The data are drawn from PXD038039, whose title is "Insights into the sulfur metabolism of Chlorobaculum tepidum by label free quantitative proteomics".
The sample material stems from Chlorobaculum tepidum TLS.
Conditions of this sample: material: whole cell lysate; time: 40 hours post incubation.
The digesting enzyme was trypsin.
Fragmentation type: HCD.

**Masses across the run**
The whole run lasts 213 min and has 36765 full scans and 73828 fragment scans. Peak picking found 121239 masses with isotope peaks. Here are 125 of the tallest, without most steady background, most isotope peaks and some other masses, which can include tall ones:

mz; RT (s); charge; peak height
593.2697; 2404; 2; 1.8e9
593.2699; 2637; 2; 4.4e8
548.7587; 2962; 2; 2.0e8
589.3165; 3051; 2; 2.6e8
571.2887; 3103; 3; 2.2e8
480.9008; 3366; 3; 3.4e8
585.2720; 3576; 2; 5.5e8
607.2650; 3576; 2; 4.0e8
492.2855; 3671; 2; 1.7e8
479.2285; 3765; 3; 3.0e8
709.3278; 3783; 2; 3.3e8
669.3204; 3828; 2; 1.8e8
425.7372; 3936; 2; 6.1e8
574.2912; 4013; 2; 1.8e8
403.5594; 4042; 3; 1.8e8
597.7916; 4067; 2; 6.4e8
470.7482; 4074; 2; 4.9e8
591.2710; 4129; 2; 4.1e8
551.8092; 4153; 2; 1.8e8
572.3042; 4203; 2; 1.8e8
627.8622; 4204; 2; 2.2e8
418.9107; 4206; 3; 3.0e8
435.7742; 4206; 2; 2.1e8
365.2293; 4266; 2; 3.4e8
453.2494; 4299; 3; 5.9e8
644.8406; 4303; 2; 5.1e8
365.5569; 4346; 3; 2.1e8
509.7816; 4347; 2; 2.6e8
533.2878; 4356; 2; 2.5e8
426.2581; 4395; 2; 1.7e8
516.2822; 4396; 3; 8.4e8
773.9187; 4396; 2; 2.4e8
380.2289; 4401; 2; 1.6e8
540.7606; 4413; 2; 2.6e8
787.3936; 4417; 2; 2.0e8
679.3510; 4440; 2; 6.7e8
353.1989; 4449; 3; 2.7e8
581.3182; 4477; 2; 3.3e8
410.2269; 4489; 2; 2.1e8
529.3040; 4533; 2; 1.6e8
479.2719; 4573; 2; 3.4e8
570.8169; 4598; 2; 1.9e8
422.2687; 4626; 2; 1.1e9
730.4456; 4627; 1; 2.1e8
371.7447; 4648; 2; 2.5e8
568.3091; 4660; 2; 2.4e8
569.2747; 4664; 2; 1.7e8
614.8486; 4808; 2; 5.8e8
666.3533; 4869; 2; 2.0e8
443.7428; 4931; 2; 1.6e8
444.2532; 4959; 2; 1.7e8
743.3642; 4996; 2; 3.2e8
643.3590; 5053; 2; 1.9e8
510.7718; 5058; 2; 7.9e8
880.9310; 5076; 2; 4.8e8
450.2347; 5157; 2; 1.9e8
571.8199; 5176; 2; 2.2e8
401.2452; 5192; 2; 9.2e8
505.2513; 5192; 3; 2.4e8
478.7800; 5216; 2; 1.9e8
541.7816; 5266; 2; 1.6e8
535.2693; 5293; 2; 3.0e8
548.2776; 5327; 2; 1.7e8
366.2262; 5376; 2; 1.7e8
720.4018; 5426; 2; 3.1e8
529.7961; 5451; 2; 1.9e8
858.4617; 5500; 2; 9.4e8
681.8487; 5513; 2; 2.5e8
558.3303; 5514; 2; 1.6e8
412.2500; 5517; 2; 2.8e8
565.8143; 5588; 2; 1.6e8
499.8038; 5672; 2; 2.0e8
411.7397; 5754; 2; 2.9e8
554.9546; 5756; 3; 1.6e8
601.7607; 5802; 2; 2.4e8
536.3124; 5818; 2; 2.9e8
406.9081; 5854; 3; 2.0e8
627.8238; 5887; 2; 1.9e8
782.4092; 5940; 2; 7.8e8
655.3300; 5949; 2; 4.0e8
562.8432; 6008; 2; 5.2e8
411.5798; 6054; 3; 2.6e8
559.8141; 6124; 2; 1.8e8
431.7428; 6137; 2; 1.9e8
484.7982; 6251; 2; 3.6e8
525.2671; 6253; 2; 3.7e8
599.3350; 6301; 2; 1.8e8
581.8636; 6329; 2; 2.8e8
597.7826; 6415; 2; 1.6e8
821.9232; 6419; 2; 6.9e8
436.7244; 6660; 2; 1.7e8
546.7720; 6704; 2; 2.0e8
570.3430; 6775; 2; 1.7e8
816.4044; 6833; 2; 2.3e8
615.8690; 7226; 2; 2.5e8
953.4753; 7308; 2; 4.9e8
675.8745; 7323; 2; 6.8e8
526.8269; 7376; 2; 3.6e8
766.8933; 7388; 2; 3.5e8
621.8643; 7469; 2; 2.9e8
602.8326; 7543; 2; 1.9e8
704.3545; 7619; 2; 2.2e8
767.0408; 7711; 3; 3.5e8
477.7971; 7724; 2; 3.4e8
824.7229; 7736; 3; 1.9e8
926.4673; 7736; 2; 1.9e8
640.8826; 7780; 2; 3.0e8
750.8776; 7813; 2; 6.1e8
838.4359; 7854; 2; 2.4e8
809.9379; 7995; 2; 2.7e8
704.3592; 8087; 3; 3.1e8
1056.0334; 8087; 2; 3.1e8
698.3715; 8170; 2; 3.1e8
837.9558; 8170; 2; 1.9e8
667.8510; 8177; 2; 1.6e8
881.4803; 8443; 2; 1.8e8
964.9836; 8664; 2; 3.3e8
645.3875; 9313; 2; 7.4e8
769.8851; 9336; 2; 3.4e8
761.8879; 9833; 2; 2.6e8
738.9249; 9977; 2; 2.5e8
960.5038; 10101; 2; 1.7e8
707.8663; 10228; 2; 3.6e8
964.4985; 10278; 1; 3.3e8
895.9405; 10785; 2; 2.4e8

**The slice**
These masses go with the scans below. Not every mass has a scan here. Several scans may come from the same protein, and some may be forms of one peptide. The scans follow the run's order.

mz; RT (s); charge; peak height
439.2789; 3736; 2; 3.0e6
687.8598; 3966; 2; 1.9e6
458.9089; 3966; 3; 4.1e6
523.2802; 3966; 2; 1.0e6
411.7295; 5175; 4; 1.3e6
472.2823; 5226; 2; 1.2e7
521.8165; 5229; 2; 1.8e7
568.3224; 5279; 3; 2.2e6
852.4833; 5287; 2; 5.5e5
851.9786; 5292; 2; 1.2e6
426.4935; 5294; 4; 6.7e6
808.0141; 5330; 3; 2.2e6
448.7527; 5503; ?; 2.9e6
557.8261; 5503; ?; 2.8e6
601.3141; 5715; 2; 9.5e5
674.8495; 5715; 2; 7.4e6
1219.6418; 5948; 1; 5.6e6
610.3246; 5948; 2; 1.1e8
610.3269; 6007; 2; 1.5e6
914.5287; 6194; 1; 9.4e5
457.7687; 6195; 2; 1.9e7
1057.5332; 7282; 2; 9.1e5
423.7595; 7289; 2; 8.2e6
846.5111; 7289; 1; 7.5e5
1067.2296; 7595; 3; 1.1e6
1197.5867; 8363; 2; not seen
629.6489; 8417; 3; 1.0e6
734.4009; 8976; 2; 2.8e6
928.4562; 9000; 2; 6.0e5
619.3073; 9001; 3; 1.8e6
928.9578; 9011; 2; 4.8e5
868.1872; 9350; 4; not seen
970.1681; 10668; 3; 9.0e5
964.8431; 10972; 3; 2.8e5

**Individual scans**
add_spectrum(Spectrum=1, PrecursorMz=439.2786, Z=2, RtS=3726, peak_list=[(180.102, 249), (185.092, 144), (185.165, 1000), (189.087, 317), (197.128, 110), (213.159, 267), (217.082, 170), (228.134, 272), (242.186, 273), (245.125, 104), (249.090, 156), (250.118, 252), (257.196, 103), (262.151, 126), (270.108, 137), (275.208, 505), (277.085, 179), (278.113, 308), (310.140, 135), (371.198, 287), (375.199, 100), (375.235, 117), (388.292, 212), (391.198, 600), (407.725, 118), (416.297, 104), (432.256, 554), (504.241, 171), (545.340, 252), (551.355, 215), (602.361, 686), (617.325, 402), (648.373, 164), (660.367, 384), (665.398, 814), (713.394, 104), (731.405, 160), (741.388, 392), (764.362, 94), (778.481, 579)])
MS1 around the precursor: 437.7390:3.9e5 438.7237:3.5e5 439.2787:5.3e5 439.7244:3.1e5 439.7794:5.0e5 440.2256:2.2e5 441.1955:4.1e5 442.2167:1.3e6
Fragment annotation: 275.208 -> y2, 388.292 -> y3, 551.355 -> y4, 665.398 -> y5, 778.481 -> y6, 213.159 -> b2, 257.196 -> y2-H2O, 648.373 -> y5-NH3, 185.165 -> a2, 391.198 -> int. LNY
Rank 1: VLNYLKK (0.99)
Likely co-fragmented peptide: M(+15.99)EGLGISR/2 at m/z 439.72, with 262.151 -> y2, 277.085 -> b2, 375.235 -> y3, 432.256 -> y4, 545.340 -> y5, 602.361 -> y6, 731.405 -> y7

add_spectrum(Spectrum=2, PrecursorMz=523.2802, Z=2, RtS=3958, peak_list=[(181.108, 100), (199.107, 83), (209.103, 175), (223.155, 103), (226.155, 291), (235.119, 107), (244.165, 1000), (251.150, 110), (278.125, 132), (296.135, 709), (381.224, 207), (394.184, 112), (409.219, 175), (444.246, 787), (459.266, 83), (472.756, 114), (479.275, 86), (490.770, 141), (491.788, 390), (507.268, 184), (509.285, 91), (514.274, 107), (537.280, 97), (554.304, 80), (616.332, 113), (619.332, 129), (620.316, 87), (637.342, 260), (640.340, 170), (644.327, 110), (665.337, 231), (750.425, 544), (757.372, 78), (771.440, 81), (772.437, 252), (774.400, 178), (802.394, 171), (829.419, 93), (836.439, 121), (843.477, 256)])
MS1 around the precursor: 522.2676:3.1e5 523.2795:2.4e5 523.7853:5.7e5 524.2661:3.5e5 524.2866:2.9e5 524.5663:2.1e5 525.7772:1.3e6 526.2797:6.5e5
Fragment annotation: 244.165 -> y2, 381.224 -> y3, 509.285 -> y4, 637.342 -> y5, 750.425 -> y6, 444.246 -> y7++, 472.756 -> y8++, 296.135 -> b3, 409.219 -> b4, 537.280 -> b5, 665.337 -> b6, 802.394 -> b7, 226.155 -> y2-H2O, 620.316 -> y5-NH3, 278.125 -> b3-H2O, 774.400 -> a7, 514.274 -> prec-H2O++, 223.155 -> int. HL-CO, 235.119 -> int. HP, 251.150 -> int. HL, 394.184 -> int. QQH, 507.268 -> int. HLQQ
Rank 1: TGHLQQHPK (0.99)

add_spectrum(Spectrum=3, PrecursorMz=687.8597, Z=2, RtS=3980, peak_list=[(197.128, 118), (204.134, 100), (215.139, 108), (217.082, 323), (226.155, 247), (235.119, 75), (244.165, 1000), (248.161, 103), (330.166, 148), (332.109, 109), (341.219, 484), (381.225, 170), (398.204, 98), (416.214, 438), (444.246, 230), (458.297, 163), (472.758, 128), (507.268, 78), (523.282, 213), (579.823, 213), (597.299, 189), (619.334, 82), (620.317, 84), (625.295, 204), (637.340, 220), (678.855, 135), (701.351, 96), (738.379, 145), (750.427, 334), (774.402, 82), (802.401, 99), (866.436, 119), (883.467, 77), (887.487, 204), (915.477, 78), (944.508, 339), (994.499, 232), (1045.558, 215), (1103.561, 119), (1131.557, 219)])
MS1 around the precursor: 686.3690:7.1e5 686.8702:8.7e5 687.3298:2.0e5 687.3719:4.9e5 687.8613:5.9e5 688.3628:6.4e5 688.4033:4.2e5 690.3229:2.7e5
Against scan 2, the neutral mass is about 329.16 Da heavier. The two peak together, so the shorter may have broken off the longer in the ion source. The peaks in common include that scan's y2, y3, y5, y6, y7++ and y8++. Shifted by that mass: scan 2's b3 to 625.295 (b6 here), b4 to 738.379 (b7 here), b5 to 866.436 (b8 here), b6 to 994.499 (b9 here), b7 to 1131.557 (b10 here).
Fragment annotation: 244.165 -> y2, 381.225 -> y3, 637.340 -> y5, 750.427 -> y6, 887.487 -> y7, 444.246 -> y7++, 944.508 -> y8, 472.758 -> y8++, 1045.558 -> y9, 523.282 -> y9++, 579.823 -> y10++, 217.082 -> b2, 330.166 -> b3, 625.295 -> b6, 738.379 -> b7, 866.436 -> b8, 994.499 -> b9, 1131.557 -> b10, 226.155 -> y2-H2O, 620.317 -> y5-NH3, 597.299 -> a6, 1103.561 -> a10, 678.855 -> prec-H2O++, 197.128 -> int. LT-H2O, 215.139 -> int. LT, 235.119 -> int. HP, 507.268 -> int. HLQQ
Rank 1: TDLTGHLQQHPK (0.99)

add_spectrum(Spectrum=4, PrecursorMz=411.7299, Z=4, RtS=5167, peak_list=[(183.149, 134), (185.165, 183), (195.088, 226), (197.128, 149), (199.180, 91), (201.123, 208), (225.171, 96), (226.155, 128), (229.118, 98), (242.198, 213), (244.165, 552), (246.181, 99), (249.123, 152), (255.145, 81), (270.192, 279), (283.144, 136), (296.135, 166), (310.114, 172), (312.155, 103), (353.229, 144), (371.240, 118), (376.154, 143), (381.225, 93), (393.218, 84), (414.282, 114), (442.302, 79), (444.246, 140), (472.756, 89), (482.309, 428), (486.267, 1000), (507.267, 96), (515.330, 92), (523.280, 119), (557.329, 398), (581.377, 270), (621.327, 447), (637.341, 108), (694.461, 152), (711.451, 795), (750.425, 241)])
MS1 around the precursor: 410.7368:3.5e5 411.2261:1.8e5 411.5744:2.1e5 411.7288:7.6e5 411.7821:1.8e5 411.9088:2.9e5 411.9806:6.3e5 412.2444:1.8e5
Compared with scan 3, this peptide measures about 269.19 Da heavier. Recurring here: scan 3's y2, y3, y5, y6, y7++, y8++ and y9++. Moved by the same mass: scan 3's b2 to 486.267 (b4 here).
Fragment annotation: 244.165 -> y2, 381.225 -> y3, 255.145 -> y4++, 637.341 -> y5, 750.425 -> y6, 444.246 -> y7++, 472.756 -> y8++, 523.280 -> y9++, 270.192 -> b2, 371.240 -> b3, 486.267 -> b4, 226.155 -> y2-H2O, 353.229 -> b3-H2O, 242.198 -> a2, 296.135 -> int. TGH, 507.267 -> int. HLQQ
Rank 1: RITDLTGHLQQHPK (0.99)

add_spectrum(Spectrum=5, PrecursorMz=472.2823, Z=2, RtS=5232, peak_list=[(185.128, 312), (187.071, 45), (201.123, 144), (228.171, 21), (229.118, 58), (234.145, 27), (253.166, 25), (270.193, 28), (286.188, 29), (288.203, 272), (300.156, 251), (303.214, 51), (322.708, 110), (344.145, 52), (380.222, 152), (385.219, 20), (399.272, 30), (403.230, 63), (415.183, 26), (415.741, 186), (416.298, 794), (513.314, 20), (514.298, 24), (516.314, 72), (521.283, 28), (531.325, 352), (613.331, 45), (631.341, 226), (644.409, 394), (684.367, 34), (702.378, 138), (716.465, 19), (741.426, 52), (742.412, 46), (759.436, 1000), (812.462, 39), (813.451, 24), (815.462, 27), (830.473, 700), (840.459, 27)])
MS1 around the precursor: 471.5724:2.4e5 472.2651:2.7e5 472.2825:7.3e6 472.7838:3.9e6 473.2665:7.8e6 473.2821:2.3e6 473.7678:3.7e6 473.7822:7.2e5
Fragment annotation: 303.214 -> y2, 416.298 -> y3, 531.325 -> y4, 644.409 -> y5, 322.708 -> y5++, 759.436 -> y6, 380.222 -> y6++, 830.473 -> y7, 415.741 -> y7++, 185.128 -> b2, 300.156 -> b3, 286.188 -> y2-NH3, 399.272 -> y3-NH3, 513.314 -> y4-H2O, 514.298 -> y4-NH3, 741.426 -> y6-H2O, 742.412 -> y6-NH3, 812.462 -> y7-H2O, 813.451 -> y7-NH3, 187.071 -> int. AD, 201.123 -> int. DL-CO, 229.118 -> int. DL, 270.193 -> int. LR, 344.145 -> int. DLD, 385.219 -> int. DLR, 415.183 -> int. ADLD
Rank 1: LADLDLRK (0.99)

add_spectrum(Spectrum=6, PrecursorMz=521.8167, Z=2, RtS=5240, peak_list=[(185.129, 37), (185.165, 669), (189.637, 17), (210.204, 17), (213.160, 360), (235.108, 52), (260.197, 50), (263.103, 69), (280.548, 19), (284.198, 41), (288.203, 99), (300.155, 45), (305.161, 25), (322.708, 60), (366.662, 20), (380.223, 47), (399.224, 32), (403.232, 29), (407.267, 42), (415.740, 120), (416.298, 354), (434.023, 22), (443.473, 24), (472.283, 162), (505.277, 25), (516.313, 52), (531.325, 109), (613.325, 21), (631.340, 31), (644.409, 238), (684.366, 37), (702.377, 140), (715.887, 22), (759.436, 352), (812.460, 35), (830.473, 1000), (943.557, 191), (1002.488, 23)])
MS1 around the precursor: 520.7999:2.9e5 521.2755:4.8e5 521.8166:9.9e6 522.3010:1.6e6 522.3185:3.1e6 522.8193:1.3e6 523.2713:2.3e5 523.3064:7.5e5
Against scan 5, this peptide measures about 99.07 Da heavier. Recurring here: scan 5's y3, y4, y5, y5++, y6, y6++, y7 and y7++. Shifted by that mass: that scan's b2 to 284.198 (b3 here), b3 to 399.224 (b4 here).
Fragment annotation: 416.298 -> y3, 531.325 -> y4, 644.409 -> y5, 322.708 -> y5++, 759.436 -> y6, 380.223 -> y6++, 830.473 -> y7, 415.740 -> y7++, 943.557 -> y8, 472.283 -> y8++, 213.160 -> b2, 284.198 -> b3, 399.224 -> b4, 812.460 -> y7-H2O, 185.165 -> a2, 185.129 -> int. LA, 300.155 -> int. LAD
Rank 1: VLADLDLRK (0.99)

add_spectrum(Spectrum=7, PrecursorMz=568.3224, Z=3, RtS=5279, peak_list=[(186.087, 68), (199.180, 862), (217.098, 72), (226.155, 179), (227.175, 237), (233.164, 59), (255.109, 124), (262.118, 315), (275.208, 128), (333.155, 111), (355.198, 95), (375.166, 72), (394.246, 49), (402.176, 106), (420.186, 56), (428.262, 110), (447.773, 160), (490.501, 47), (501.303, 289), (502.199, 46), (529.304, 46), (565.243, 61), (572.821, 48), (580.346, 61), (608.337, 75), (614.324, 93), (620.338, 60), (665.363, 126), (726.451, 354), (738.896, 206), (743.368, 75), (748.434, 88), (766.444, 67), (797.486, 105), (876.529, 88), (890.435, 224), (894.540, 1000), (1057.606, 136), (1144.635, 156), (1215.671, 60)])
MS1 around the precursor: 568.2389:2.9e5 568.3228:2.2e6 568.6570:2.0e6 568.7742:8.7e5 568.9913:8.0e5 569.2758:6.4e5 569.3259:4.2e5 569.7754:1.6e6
Fragment annotation: 275.208 -> y2, 501.303 -> y4, 726.451 -> y6, 797.486 -> y7, 894.540 -> y8, 447.773 -> y8++, 1057.606 -> y9, 529.304 -> y9++, 1144.635 -> y10, 572.821 -> y10++, 1215.671 -> y11, 608.337 -> y11++, 665.363 -> y12++, 738.896 -> y13++, 227.175 -> b2, 876.529 -> y8-H2O, 199.180 -> a2, 186.087 -> int. NA, 226.155 -> int. PK, 262.118 -> int. FN, 333.155 -> int. FNA, 355.198 -> int. KPE, 394.246 -> int. PAPK, 420.186 -> int. FNAS, 580.346 -> int. PKPEK, 620.338 -> int. PAPKPE
Rank 1: IIFNASYPAPKPEKK (0.99)

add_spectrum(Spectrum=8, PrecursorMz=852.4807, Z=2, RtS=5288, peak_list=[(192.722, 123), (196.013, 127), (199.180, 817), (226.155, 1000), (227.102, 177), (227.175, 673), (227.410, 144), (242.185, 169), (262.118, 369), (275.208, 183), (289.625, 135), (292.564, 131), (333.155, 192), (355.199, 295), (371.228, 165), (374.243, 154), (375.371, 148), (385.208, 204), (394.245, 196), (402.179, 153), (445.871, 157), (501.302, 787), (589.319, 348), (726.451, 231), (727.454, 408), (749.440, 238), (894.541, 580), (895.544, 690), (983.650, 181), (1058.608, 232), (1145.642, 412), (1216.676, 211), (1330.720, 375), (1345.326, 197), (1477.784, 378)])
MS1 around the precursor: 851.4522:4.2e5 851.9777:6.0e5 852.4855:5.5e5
Fragment annotation: 275.208 -> y2, 501.302 -> y4, 726.451 -> y6, 894.541 -> y8, 227.175 -> b2, 374.243 -> b3, 199.180 -> a2, 333.155 -> int. FNA, 355.199 -> int. KPE, 394.245 -> int. PAPK, 727.454 -> y6 iso1, 895.544 -> y8 iso1
Rank 1: IIFNASYPAPKPEKK selected as M+1 (0.80); alternatively IIFN(+0.98)ASYPAPKPEKK (0.05)
The 1 Da shift has two readings: isotope or deamidation.

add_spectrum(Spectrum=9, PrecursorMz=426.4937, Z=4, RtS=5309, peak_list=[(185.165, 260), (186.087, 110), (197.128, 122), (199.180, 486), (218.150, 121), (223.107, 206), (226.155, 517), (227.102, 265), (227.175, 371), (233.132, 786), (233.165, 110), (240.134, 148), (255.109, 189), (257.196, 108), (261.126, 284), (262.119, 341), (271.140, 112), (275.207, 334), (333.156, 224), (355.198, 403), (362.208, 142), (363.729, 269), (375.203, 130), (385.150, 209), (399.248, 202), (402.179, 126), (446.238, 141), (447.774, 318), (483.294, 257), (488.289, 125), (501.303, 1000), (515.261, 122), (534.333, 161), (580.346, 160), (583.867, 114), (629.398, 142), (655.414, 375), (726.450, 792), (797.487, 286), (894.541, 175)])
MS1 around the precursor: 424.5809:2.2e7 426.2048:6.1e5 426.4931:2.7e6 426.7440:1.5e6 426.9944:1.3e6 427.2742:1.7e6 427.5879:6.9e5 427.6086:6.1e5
The same neutral mass as scan 7, in a different charge state. The peaks in common include that scan's b2, y2, y4, y6, y7, y8 and y8++.
Fragment annotation: 275.207 -> y2, 501.303 -> y4, 629.398 -> y5, 726.450 -> y6, 363.729 -> y6++, 797.487 -> y7, 399.248 -> y7++, 894.541 -> y8, 447.774 -> y8++, 227.175 -> b2, 488.289 -> b4, 257.196 -> y2-H2O, 483.294 -> y4-H2O, 199.180 -> a2, 186.087 -> int. NA, 226.155 -> int. PK, 227.102 -> int. PE, 261.126 -> int. YP, 262.119 -> int. FN, 333.156 -> int. FNA, 355.198 -> int. KPE, 375.203 -> int. IFN, 446.238 -> int. IFNA, 580.346 -> int. PKPEK
Rank 1: IIFNASYPAPKPEKK (0.99)

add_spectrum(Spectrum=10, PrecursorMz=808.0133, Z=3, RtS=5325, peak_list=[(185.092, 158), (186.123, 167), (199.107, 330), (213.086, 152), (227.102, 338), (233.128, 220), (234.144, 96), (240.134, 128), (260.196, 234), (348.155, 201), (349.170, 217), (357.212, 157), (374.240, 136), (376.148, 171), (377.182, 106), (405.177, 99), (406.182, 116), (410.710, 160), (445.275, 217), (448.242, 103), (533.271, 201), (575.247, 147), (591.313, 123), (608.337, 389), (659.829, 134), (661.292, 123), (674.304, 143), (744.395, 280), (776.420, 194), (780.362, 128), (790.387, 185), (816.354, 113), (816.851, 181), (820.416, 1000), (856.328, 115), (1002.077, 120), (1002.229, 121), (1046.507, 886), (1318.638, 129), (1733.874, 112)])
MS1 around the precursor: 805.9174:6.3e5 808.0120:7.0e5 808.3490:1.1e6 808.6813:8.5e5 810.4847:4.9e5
Fragment annotation: no assignments
Rank 1: no reliable match

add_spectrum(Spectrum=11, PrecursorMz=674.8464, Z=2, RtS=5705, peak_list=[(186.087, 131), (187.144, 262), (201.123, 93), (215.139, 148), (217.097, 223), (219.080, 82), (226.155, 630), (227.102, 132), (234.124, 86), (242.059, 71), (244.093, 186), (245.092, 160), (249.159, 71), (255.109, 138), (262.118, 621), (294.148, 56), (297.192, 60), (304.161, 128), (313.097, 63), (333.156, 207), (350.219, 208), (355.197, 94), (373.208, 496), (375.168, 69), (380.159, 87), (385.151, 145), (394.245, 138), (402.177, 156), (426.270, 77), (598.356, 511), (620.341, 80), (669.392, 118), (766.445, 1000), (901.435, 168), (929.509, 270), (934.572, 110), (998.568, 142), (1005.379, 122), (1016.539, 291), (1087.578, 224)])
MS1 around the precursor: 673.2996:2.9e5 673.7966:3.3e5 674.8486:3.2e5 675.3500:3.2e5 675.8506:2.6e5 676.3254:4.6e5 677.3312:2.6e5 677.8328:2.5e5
Fragment annotation: 373.208 -> y3, 598.356 -> y5, 669.392 -> y6, 766.445 -> y7, 929.509 -> y8, 1016.539 -> y9, 1087.578 -> y10, 262.118 -> b2, 333.156 -> b3, 355.197 -> y3-H2O, 245.092 -> b2-NH3, 402.177 -> b4-H2O, 234.124 -> a2, 186.087 -> int. NA, 226.155 -> int. PK, 227.102 -> int. PE, 297.192 -> int. APK, 394.245 -> int. PAPK, 620.341 -> int. PAPKPE
Rank 1: FNASYPAPKPEK (0.99)

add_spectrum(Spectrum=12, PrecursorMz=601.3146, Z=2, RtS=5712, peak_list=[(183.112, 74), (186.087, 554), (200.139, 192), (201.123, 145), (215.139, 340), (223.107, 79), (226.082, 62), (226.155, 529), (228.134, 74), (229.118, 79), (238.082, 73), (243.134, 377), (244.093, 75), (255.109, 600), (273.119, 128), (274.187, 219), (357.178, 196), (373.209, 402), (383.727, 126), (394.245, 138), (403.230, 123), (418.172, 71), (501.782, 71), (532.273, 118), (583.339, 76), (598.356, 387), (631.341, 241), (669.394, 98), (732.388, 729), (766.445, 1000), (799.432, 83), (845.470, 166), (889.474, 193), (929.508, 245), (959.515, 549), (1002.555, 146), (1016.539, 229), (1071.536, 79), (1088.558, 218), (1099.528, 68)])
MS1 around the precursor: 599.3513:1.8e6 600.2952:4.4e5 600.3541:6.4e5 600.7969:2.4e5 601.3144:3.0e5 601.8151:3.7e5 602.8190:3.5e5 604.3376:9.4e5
Against scan 11, this peptide measures about 147.06 Da lighter. The two peak together, so the shorter may have broken off the longer in the ion source. Recurring here: that scan's y3, y5, y6, y7, y8 and y9. Shifted by that mass: that scan's b3 to 186.087 (b2 here).
Fragment annotation: 373.209 -> y3, 598.356 -> y5, 669.394 -> y6, 766.445 -> y7, 383.727 -> y7++, 929.508 -> y8, 1016.539 -> y9, 186.087 -> b2, 273.119 -> b3, 255.109 -> b3-H2O, 418.172 -> b4-H2O, 226.155 -> int. PK, 394.245 -> int. PAPK
Rank 1: NASYPAPKPEK (0.99)

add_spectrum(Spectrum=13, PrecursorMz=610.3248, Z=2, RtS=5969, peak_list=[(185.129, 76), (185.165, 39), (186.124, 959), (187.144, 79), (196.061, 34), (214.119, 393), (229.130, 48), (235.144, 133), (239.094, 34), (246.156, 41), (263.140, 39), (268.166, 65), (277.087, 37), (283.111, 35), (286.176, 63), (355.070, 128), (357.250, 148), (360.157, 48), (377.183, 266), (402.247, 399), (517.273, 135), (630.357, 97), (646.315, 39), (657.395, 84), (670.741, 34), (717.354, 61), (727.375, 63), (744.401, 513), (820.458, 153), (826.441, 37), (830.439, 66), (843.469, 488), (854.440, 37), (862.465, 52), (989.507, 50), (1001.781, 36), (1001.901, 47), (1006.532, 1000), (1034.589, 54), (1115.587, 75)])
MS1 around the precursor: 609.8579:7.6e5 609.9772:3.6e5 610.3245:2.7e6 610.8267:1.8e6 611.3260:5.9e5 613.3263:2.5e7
Fragment annotation: 246.156 -> y2, 402.247 -> y4, 517.273 -> y5, 630.357 -> y6, 744.401 -> y7, 843.469 -> y8, 1006.532 -> y9, 214.119 -> b2, 377.183 -> b3, 229.130 -> y2-NH3, 727.375 -> y7-NH3, 826.441 -> y8-NH3, 989.507 -> y9-NH3, 360.157 -> b3-NH3, 186.124 -> a2, 235.144 -> int. VY-CO, 263.140 -> int. VY
Rank 1: NVYVNLDGVAR (0.99)

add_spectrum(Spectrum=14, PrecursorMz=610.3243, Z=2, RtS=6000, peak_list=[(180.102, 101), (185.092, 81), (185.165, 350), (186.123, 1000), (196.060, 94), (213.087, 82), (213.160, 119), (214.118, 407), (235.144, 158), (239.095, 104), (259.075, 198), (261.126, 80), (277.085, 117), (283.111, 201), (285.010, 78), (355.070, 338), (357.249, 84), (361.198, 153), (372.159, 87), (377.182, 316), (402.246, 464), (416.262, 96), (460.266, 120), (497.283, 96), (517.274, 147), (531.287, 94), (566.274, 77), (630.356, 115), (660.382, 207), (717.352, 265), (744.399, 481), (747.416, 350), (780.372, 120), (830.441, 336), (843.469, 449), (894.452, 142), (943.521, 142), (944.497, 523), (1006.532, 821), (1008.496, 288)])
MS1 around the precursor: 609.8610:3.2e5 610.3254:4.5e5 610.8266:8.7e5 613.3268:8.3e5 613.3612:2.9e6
The same precursor as scan 13. Shared peaks include that scan's b2, b3, y4, y5, y6, y7, y8 and y9.
Fragment annotation: 402.246 -> y4, 517.274 -> y5, 630.356 -> y6, 744.399 -> y7, 843.469 -> y8, 1006.532 -> y9, 214.118 -> b2, 377.182 -> b3, 186.123 -> a2
Rank 1: NVYVNLDGVAR (0.99)
Likely co-fragmented peptide: IVNM(+15.99)SSLVWR/2 at m/z 610.83, with 213.160 -> b2, 361.198 -> y2, 460.266 -> y3, 660.382 -> y5, 747.416 -> y6, 894.452 -> y7, 1008.496 -> y8

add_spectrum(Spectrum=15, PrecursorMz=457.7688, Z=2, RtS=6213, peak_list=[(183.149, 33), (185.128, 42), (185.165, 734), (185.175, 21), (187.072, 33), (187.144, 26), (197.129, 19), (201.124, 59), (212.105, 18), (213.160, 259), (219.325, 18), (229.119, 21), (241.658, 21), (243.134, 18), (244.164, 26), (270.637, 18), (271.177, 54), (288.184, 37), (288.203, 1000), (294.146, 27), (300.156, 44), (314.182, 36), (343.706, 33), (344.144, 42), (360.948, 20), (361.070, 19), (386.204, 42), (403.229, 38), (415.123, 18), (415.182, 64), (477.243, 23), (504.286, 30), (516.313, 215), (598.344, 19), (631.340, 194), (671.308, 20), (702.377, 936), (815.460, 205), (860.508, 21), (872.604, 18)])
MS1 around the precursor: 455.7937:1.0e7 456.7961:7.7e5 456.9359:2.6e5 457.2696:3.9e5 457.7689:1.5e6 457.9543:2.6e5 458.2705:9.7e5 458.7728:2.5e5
Against scan 6, this peptide measures about 128.10 Da lighter. Recurring here: that scan's b2. Shifted by that mass: scan 6's y3 to 288.203 (y2 here), y4 to 403.229 (y3 here), y5 to 516.313 (y4 here), y6 to 631.340 (y5 here), y7 to 702.377 (y6 here).
Fragment annotation: 288.203 -> y2, 403.229 -> y3, 516.313 -> y4, 631.340 -> y5, 702.377 -> y6, 815.460 -> y7, 213.160 -> b2, 271.177 -> y2-NH3, 386.204 -> y3-NH3, 185.165 -> a2, 185.128 -> int. LA, 187.072 -> int. AD, 201.124 -> int. DL-CO, 229.119 -> int. DL, 300.156 -> int. LAD, 344.144 -> int. DLD, 415.182 -> int. ADLD
Rank 1: VLADLDLR (0.99)

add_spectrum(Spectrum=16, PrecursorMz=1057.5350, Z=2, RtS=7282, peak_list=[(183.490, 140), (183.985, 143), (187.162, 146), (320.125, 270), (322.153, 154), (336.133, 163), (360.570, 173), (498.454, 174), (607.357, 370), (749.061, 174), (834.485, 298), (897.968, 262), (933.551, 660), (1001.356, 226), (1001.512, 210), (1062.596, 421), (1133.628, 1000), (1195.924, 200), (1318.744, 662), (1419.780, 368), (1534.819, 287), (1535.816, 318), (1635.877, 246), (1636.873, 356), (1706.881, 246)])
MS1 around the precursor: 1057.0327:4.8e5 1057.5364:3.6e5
Fragment annotation: 607.357 -> y5, 834.485 -> y7, 933.551 -> y8, 1062.596 -> y9, 1133.628 -> y10, 1318.744 -> y12, 1419.780 -> y13, 1534.819 -> y14, 1635.877 -> y15, 1706.881 -> y16, 320.125 -> b3, 1535.816 -> y14 iso1, 1636.873 -> y15 iso1
Rank 1: FGDSATDTGKAEVQVALFTR selected as M+1 (0.99)

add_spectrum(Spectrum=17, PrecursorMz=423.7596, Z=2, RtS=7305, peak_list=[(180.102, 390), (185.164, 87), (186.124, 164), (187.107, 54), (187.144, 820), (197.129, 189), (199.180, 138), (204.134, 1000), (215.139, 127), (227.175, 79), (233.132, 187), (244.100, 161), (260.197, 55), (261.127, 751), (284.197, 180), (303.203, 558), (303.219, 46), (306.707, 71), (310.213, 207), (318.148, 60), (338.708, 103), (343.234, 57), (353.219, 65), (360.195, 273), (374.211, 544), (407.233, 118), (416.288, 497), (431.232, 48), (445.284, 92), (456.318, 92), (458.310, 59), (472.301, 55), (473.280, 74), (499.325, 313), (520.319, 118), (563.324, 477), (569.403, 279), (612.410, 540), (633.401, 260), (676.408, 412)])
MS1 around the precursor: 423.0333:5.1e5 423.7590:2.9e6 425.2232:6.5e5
Fragment annotation: 204.134 -> y2, 303.203 -> y3, 416.288 -> y4, 563.324 -> y5, 676.408 -> y6, 338.708 -> y6++, 284.197 -> b3, 431.232 -> b4, 186.124 -> y2-H2O, 187.107 -> y2-NH3, 499.325 -> y5-CH4SO, 612.410 -> y6-CH4SO, 306.707 -> y6-CH4SO++, 360.195 -> int. M(+15.99)LV, 374.211 -> int. LLM(+15.99), 473.280 -> int. LM(+15.99)LV
Rank 1: GLLM(+15.99)LVGK (0.99)

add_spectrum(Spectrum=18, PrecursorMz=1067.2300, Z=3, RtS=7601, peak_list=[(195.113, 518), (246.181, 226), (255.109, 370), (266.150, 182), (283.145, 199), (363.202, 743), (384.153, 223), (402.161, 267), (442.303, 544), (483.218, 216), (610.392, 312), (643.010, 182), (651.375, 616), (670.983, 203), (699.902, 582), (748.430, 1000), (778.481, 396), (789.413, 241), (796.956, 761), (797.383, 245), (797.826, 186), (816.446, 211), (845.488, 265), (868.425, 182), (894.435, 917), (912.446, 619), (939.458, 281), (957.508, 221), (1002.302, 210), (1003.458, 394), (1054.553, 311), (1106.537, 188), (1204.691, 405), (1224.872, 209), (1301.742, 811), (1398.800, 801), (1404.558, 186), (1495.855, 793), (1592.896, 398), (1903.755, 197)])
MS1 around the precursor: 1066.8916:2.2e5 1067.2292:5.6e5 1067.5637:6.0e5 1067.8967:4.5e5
Fragment annotation: no assignments
Rank 1: unknown

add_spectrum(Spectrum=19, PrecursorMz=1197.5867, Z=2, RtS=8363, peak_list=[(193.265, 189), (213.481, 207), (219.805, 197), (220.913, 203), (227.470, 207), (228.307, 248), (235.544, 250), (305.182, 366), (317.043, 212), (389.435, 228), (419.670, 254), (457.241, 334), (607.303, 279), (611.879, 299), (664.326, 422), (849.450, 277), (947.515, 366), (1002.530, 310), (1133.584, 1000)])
Fragment annotation: 305.182 -> y3, 607.303 -> y6, 664.326 -> y7, 947.515 -> y10, 457.241 -> b4
Rank 1: LTQNLYNANYHDVAIGSSQGTK (0.60)

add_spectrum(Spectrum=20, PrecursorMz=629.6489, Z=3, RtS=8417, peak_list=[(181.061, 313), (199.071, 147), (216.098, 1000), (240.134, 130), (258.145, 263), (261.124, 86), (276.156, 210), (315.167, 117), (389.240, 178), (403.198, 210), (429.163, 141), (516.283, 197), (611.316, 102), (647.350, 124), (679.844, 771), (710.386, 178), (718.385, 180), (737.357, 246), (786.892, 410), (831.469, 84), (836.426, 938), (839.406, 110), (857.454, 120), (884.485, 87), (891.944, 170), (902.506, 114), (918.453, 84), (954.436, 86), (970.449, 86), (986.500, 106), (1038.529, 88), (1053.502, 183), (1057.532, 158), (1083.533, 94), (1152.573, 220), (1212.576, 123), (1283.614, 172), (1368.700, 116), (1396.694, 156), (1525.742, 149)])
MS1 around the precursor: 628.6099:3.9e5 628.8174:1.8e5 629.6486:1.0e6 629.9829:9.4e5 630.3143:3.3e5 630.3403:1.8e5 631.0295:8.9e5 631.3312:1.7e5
Fragment annotation: 276.156 -> y2, 389.240 -> y3, 679.844 -> y10++, 737.357 -> y11++, 786.892 -> y12++, 836.426 -> y13++, 216.098 -> b2, 315.167 -> b3, 258.145 -> y2-H2O, 891.944 -> y14-NH3++, 199.071 -> b2-NH3
Rank 1: SQVVDLREYYNMLEK (0.90)
Likely co-fragmented peptide: RLDPEVFEAIANETKR/3 at m/z 630.00, with 611.316 -> b5, 647.350 -> y5, 710.386 -> b6, 718.385 -> y6, 831.469 -> y7, 857.454 -> b7, 902.506 -> y8, 986.500 -> b8, 1057.532 -> b9

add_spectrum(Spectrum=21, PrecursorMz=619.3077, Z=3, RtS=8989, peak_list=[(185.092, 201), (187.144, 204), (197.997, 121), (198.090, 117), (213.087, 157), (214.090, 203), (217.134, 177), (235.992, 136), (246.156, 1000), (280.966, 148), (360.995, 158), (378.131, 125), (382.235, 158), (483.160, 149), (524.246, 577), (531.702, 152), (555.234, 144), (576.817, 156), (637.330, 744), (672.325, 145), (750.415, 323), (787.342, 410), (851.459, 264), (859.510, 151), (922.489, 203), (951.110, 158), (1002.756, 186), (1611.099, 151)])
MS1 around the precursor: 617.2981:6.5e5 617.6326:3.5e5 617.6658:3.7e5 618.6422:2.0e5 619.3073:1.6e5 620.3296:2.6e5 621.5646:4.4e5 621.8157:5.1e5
Fragment annotation: 246.156 -> y2, 524.246 -> y4, 637.330 -> y5, 750.415 -> y6, 851.459 -> y7, 922.489 -> y8, 672.325 -> b6, 787.342 -> b7, 555.234 -> b5-H2O
Rank 1: DKAEEVDFATLLYDAR (0.99)

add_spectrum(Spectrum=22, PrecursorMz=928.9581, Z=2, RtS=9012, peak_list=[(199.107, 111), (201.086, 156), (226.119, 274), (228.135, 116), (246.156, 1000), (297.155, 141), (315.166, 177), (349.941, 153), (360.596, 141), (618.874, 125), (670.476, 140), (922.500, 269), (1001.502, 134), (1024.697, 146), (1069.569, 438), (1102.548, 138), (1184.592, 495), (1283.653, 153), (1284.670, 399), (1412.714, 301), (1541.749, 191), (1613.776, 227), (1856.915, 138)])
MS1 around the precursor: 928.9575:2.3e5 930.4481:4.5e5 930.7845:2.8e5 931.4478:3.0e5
Fragment annotation: 246.156 -> y2, 922.500 -> y8, 1069.569 -> y9, 1184.592 -> y10, 1283.653 -> y11, 1412.714 -> y12, 1541.749 -> y13, 315.166 -> b3, 226.119 -> b2-H2O, 297.155 -> b3-H2O, 201.086 -> int. AE
Rank 1: DKAEEVDFATLLYDAR selected as M+1 (0.90)

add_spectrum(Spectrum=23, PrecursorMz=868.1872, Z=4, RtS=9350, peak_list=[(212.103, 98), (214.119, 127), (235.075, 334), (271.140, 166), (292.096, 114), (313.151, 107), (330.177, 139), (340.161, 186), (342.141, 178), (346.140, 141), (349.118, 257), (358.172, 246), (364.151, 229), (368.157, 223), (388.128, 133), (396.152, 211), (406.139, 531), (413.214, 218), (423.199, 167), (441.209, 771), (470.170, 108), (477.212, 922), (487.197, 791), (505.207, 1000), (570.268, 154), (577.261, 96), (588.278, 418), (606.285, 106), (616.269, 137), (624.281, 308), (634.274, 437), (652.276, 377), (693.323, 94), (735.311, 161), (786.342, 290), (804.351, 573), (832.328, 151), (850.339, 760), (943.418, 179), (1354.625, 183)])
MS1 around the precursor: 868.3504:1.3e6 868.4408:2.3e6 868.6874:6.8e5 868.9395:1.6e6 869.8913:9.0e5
Fragment annotation: 606.285 -> y6, 693.323 -> y7, 943.418 -> y9, 1354.625 -> y13, 588.278 -> y6-H2O
Rank 1: QYIAANHKLDGYDVTLLTVPNTVSYSMGVDGK (0.60)

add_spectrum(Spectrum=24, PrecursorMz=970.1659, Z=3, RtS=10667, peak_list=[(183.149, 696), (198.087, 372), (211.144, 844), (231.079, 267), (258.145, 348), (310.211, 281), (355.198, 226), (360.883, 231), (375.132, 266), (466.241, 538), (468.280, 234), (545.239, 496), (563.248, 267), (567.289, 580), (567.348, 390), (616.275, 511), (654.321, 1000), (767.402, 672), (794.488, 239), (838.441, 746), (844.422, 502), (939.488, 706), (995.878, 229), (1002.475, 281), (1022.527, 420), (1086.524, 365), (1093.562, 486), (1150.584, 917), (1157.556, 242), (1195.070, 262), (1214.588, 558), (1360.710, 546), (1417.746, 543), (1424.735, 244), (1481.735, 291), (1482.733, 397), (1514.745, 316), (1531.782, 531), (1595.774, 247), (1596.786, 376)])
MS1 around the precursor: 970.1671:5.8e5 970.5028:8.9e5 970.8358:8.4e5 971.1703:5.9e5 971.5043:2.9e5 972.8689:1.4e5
Fragment annotation: 466.241 -> y4, 567.289 -> y5, 654.321 -> y6, 767.402 -> y7, 838.441 -> y8, 939.488 -> y9, 1086.524 -> y10, 1157.556 -> y11, 1214.588 -> y12, 1481.735 -> y15, 1595.774 -> y16, 563.248 -> b6, 844.422 -> b9, 1022.527 -> y10-CH4SO, 1093.562 -> y11-CH4SO, 1150.584 -> y12-CH4SO, 1417.746 -> y15-CH4SO, 1531.782 -> y16-CH4SO, 198.087 -> b3-H2O, 545.239 -> b6-H2O, 616.275 -> b7-H2O, 183.149 -> int. PL-CO, 211.144 -> int. PL, 258.145 -> int. SGL, 310.211 -> int. PLV, 567.348 -> int. PLVSGL, 1482.733 -> y15 iso1, 1596.786 -> y16 iso1
Rank 1: ASGM(+15.99)TVAPLVSGLINGPLGAM(+15.99)TALSTGFSR (0.90)

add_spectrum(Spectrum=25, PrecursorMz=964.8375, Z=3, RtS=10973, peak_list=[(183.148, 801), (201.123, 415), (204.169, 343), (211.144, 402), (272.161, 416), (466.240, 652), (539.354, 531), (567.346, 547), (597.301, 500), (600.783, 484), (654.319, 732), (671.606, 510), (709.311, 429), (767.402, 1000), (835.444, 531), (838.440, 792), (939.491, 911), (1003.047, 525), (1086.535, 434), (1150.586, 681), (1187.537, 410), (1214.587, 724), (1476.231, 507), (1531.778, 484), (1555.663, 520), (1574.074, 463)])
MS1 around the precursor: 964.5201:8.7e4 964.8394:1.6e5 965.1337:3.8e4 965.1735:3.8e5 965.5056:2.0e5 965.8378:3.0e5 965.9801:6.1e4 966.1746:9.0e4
Compared with scan 24, the neutral mass is about 15.99 Da lighter. Shared peaks include that scan's y4, y6, y7, y8, y9 and y12.
Fragment annotation: 466.240 -> y4, 654.319 -> y6, 767.402 -> y7, 838.440 -> y8, 939.491 -> y9, 1214.587 -> y12, 1150.586 -> y12-CH4SO, 1531.778 -> y16-CH4SO, 272.161 -> int. TVA, 567.346 -> int. PLVSGL
Rank 1: ASGMTVAPLVSGLINGPLGAM(+15.99)TALSTGFSR (0.60)

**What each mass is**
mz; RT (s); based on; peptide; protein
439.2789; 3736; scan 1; VLNYLKK; rpsO
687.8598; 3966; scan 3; TDLTGHLQQHPK; rpsO
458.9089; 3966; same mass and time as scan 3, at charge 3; TDLTGHLQQHPK; rpsO
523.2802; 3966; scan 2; TGHLQQHPK; rpsO
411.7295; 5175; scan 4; RITDLTGHLQQHPK; rpsO
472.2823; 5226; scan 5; LADLDLRK; rpsO
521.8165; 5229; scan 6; VLADLDLRK; rpsO
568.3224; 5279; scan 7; IIFNASYPAPKPEKK; Uncharacterized protein (Q8KE62)
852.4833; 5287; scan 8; IIFNASYPAPKPEKK selected as M+1 (uncertain); Uncharacterized protein (Q8KE62)
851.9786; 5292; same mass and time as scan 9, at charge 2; IIFNASYPAPKPEKK; Uncharacterized protein (Q8KE62)
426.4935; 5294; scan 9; IIFNASYPAPKPEKK; Uncharacterized protein (Q8KE62)
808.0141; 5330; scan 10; unassigned; -
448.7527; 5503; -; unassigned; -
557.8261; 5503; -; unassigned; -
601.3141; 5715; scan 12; NASYPAPKPEK; Uncharacterized protein (Q8KE62)
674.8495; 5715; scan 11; FNASYPAPKPEK; Uncharacterized protein (Q8KE62)
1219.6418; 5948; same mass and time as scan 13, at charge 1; NVYVNLDGVAR; Uncharacterized protein (Q8KE62)
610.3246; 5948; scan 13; NVYVNLDGVAR; Uncharacterized protein (Q8KE62)
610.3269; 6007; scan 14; NVYVNLDGVAR; Uncharacterized protein (Q8KE62)
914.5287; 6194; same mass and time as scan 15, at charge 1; VLADLDLR; rpsO
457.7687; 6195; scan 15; VLADLDLR; rpsO
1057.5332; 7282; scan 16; FGDSATDTGKAEVQVALFTR selected as M+1; rpsO
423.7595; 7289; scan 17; GLLM(+15.99)LVGK; rpsO
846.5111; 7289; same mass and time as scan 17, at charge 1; GLLM(+15.99)LVGK; rpsO
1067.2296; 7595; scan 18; unassigned; -
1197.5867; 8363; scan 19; LTQNLYNANYHDVAIGSSQGTK (uncertain); Uncharacterized protein (Q8KE62), if the peptide is right
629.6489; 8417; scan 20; SQVVDLREYYNMLEK; Uncharacterized protein (Q8KE62)
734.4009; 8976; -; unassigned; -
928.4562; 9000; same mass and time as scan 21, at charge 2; DKAEEVDFATLLYDAR; Uncharacterized protein (Q8KE62)
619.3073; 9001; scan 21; DKAEEVDFATLLYDAR; Uncharacterized protein (Q8KE62)
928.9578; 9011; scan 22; DKAEEVDFATLLYDAR selected as M+1; Uncharacterized protein (Q8KE62)
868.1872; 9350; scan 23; QYIAANHKLDGYDVTLLTVPNTVSYSMGVDGK (uncertain); Uncharacterized protein (Q8KE62), if the peptide is right
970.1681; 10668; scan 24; ASGM(+15.99)TVAPLVSGLINGPLGAM(+15.99)TALSTGFSR; Uncharacterized protein (Q8KE62)
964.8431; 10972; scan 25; ASGMTVAPLVSGLINGPLGAM(+15.99)TALSTGFSR (uncertain); Uncharacterized protein (Q8KE62), if the peptide is right

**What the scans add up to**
- Scans 1, 2, 3, 4, 5, 6, 15, 16 and 17: 9 peptides of Small ribosomal subunit protein uS15 (rpsO, Q8KFS7). These scans cover residues 15-48, 55-62, 66-72 and 81-89 of its 89 residues.
- Scans 7, 8, 9, 11, 12, 13, 14, 20, 21, 22 and 24: 7 peptides of Uncharacterized protein (CT0828, Q8KE62). These scans cover residues 156-170, 173-183, 197-212, 245-274 and 298-312 of its 337 residues. Scans 19, 23 and 25 may belong here too.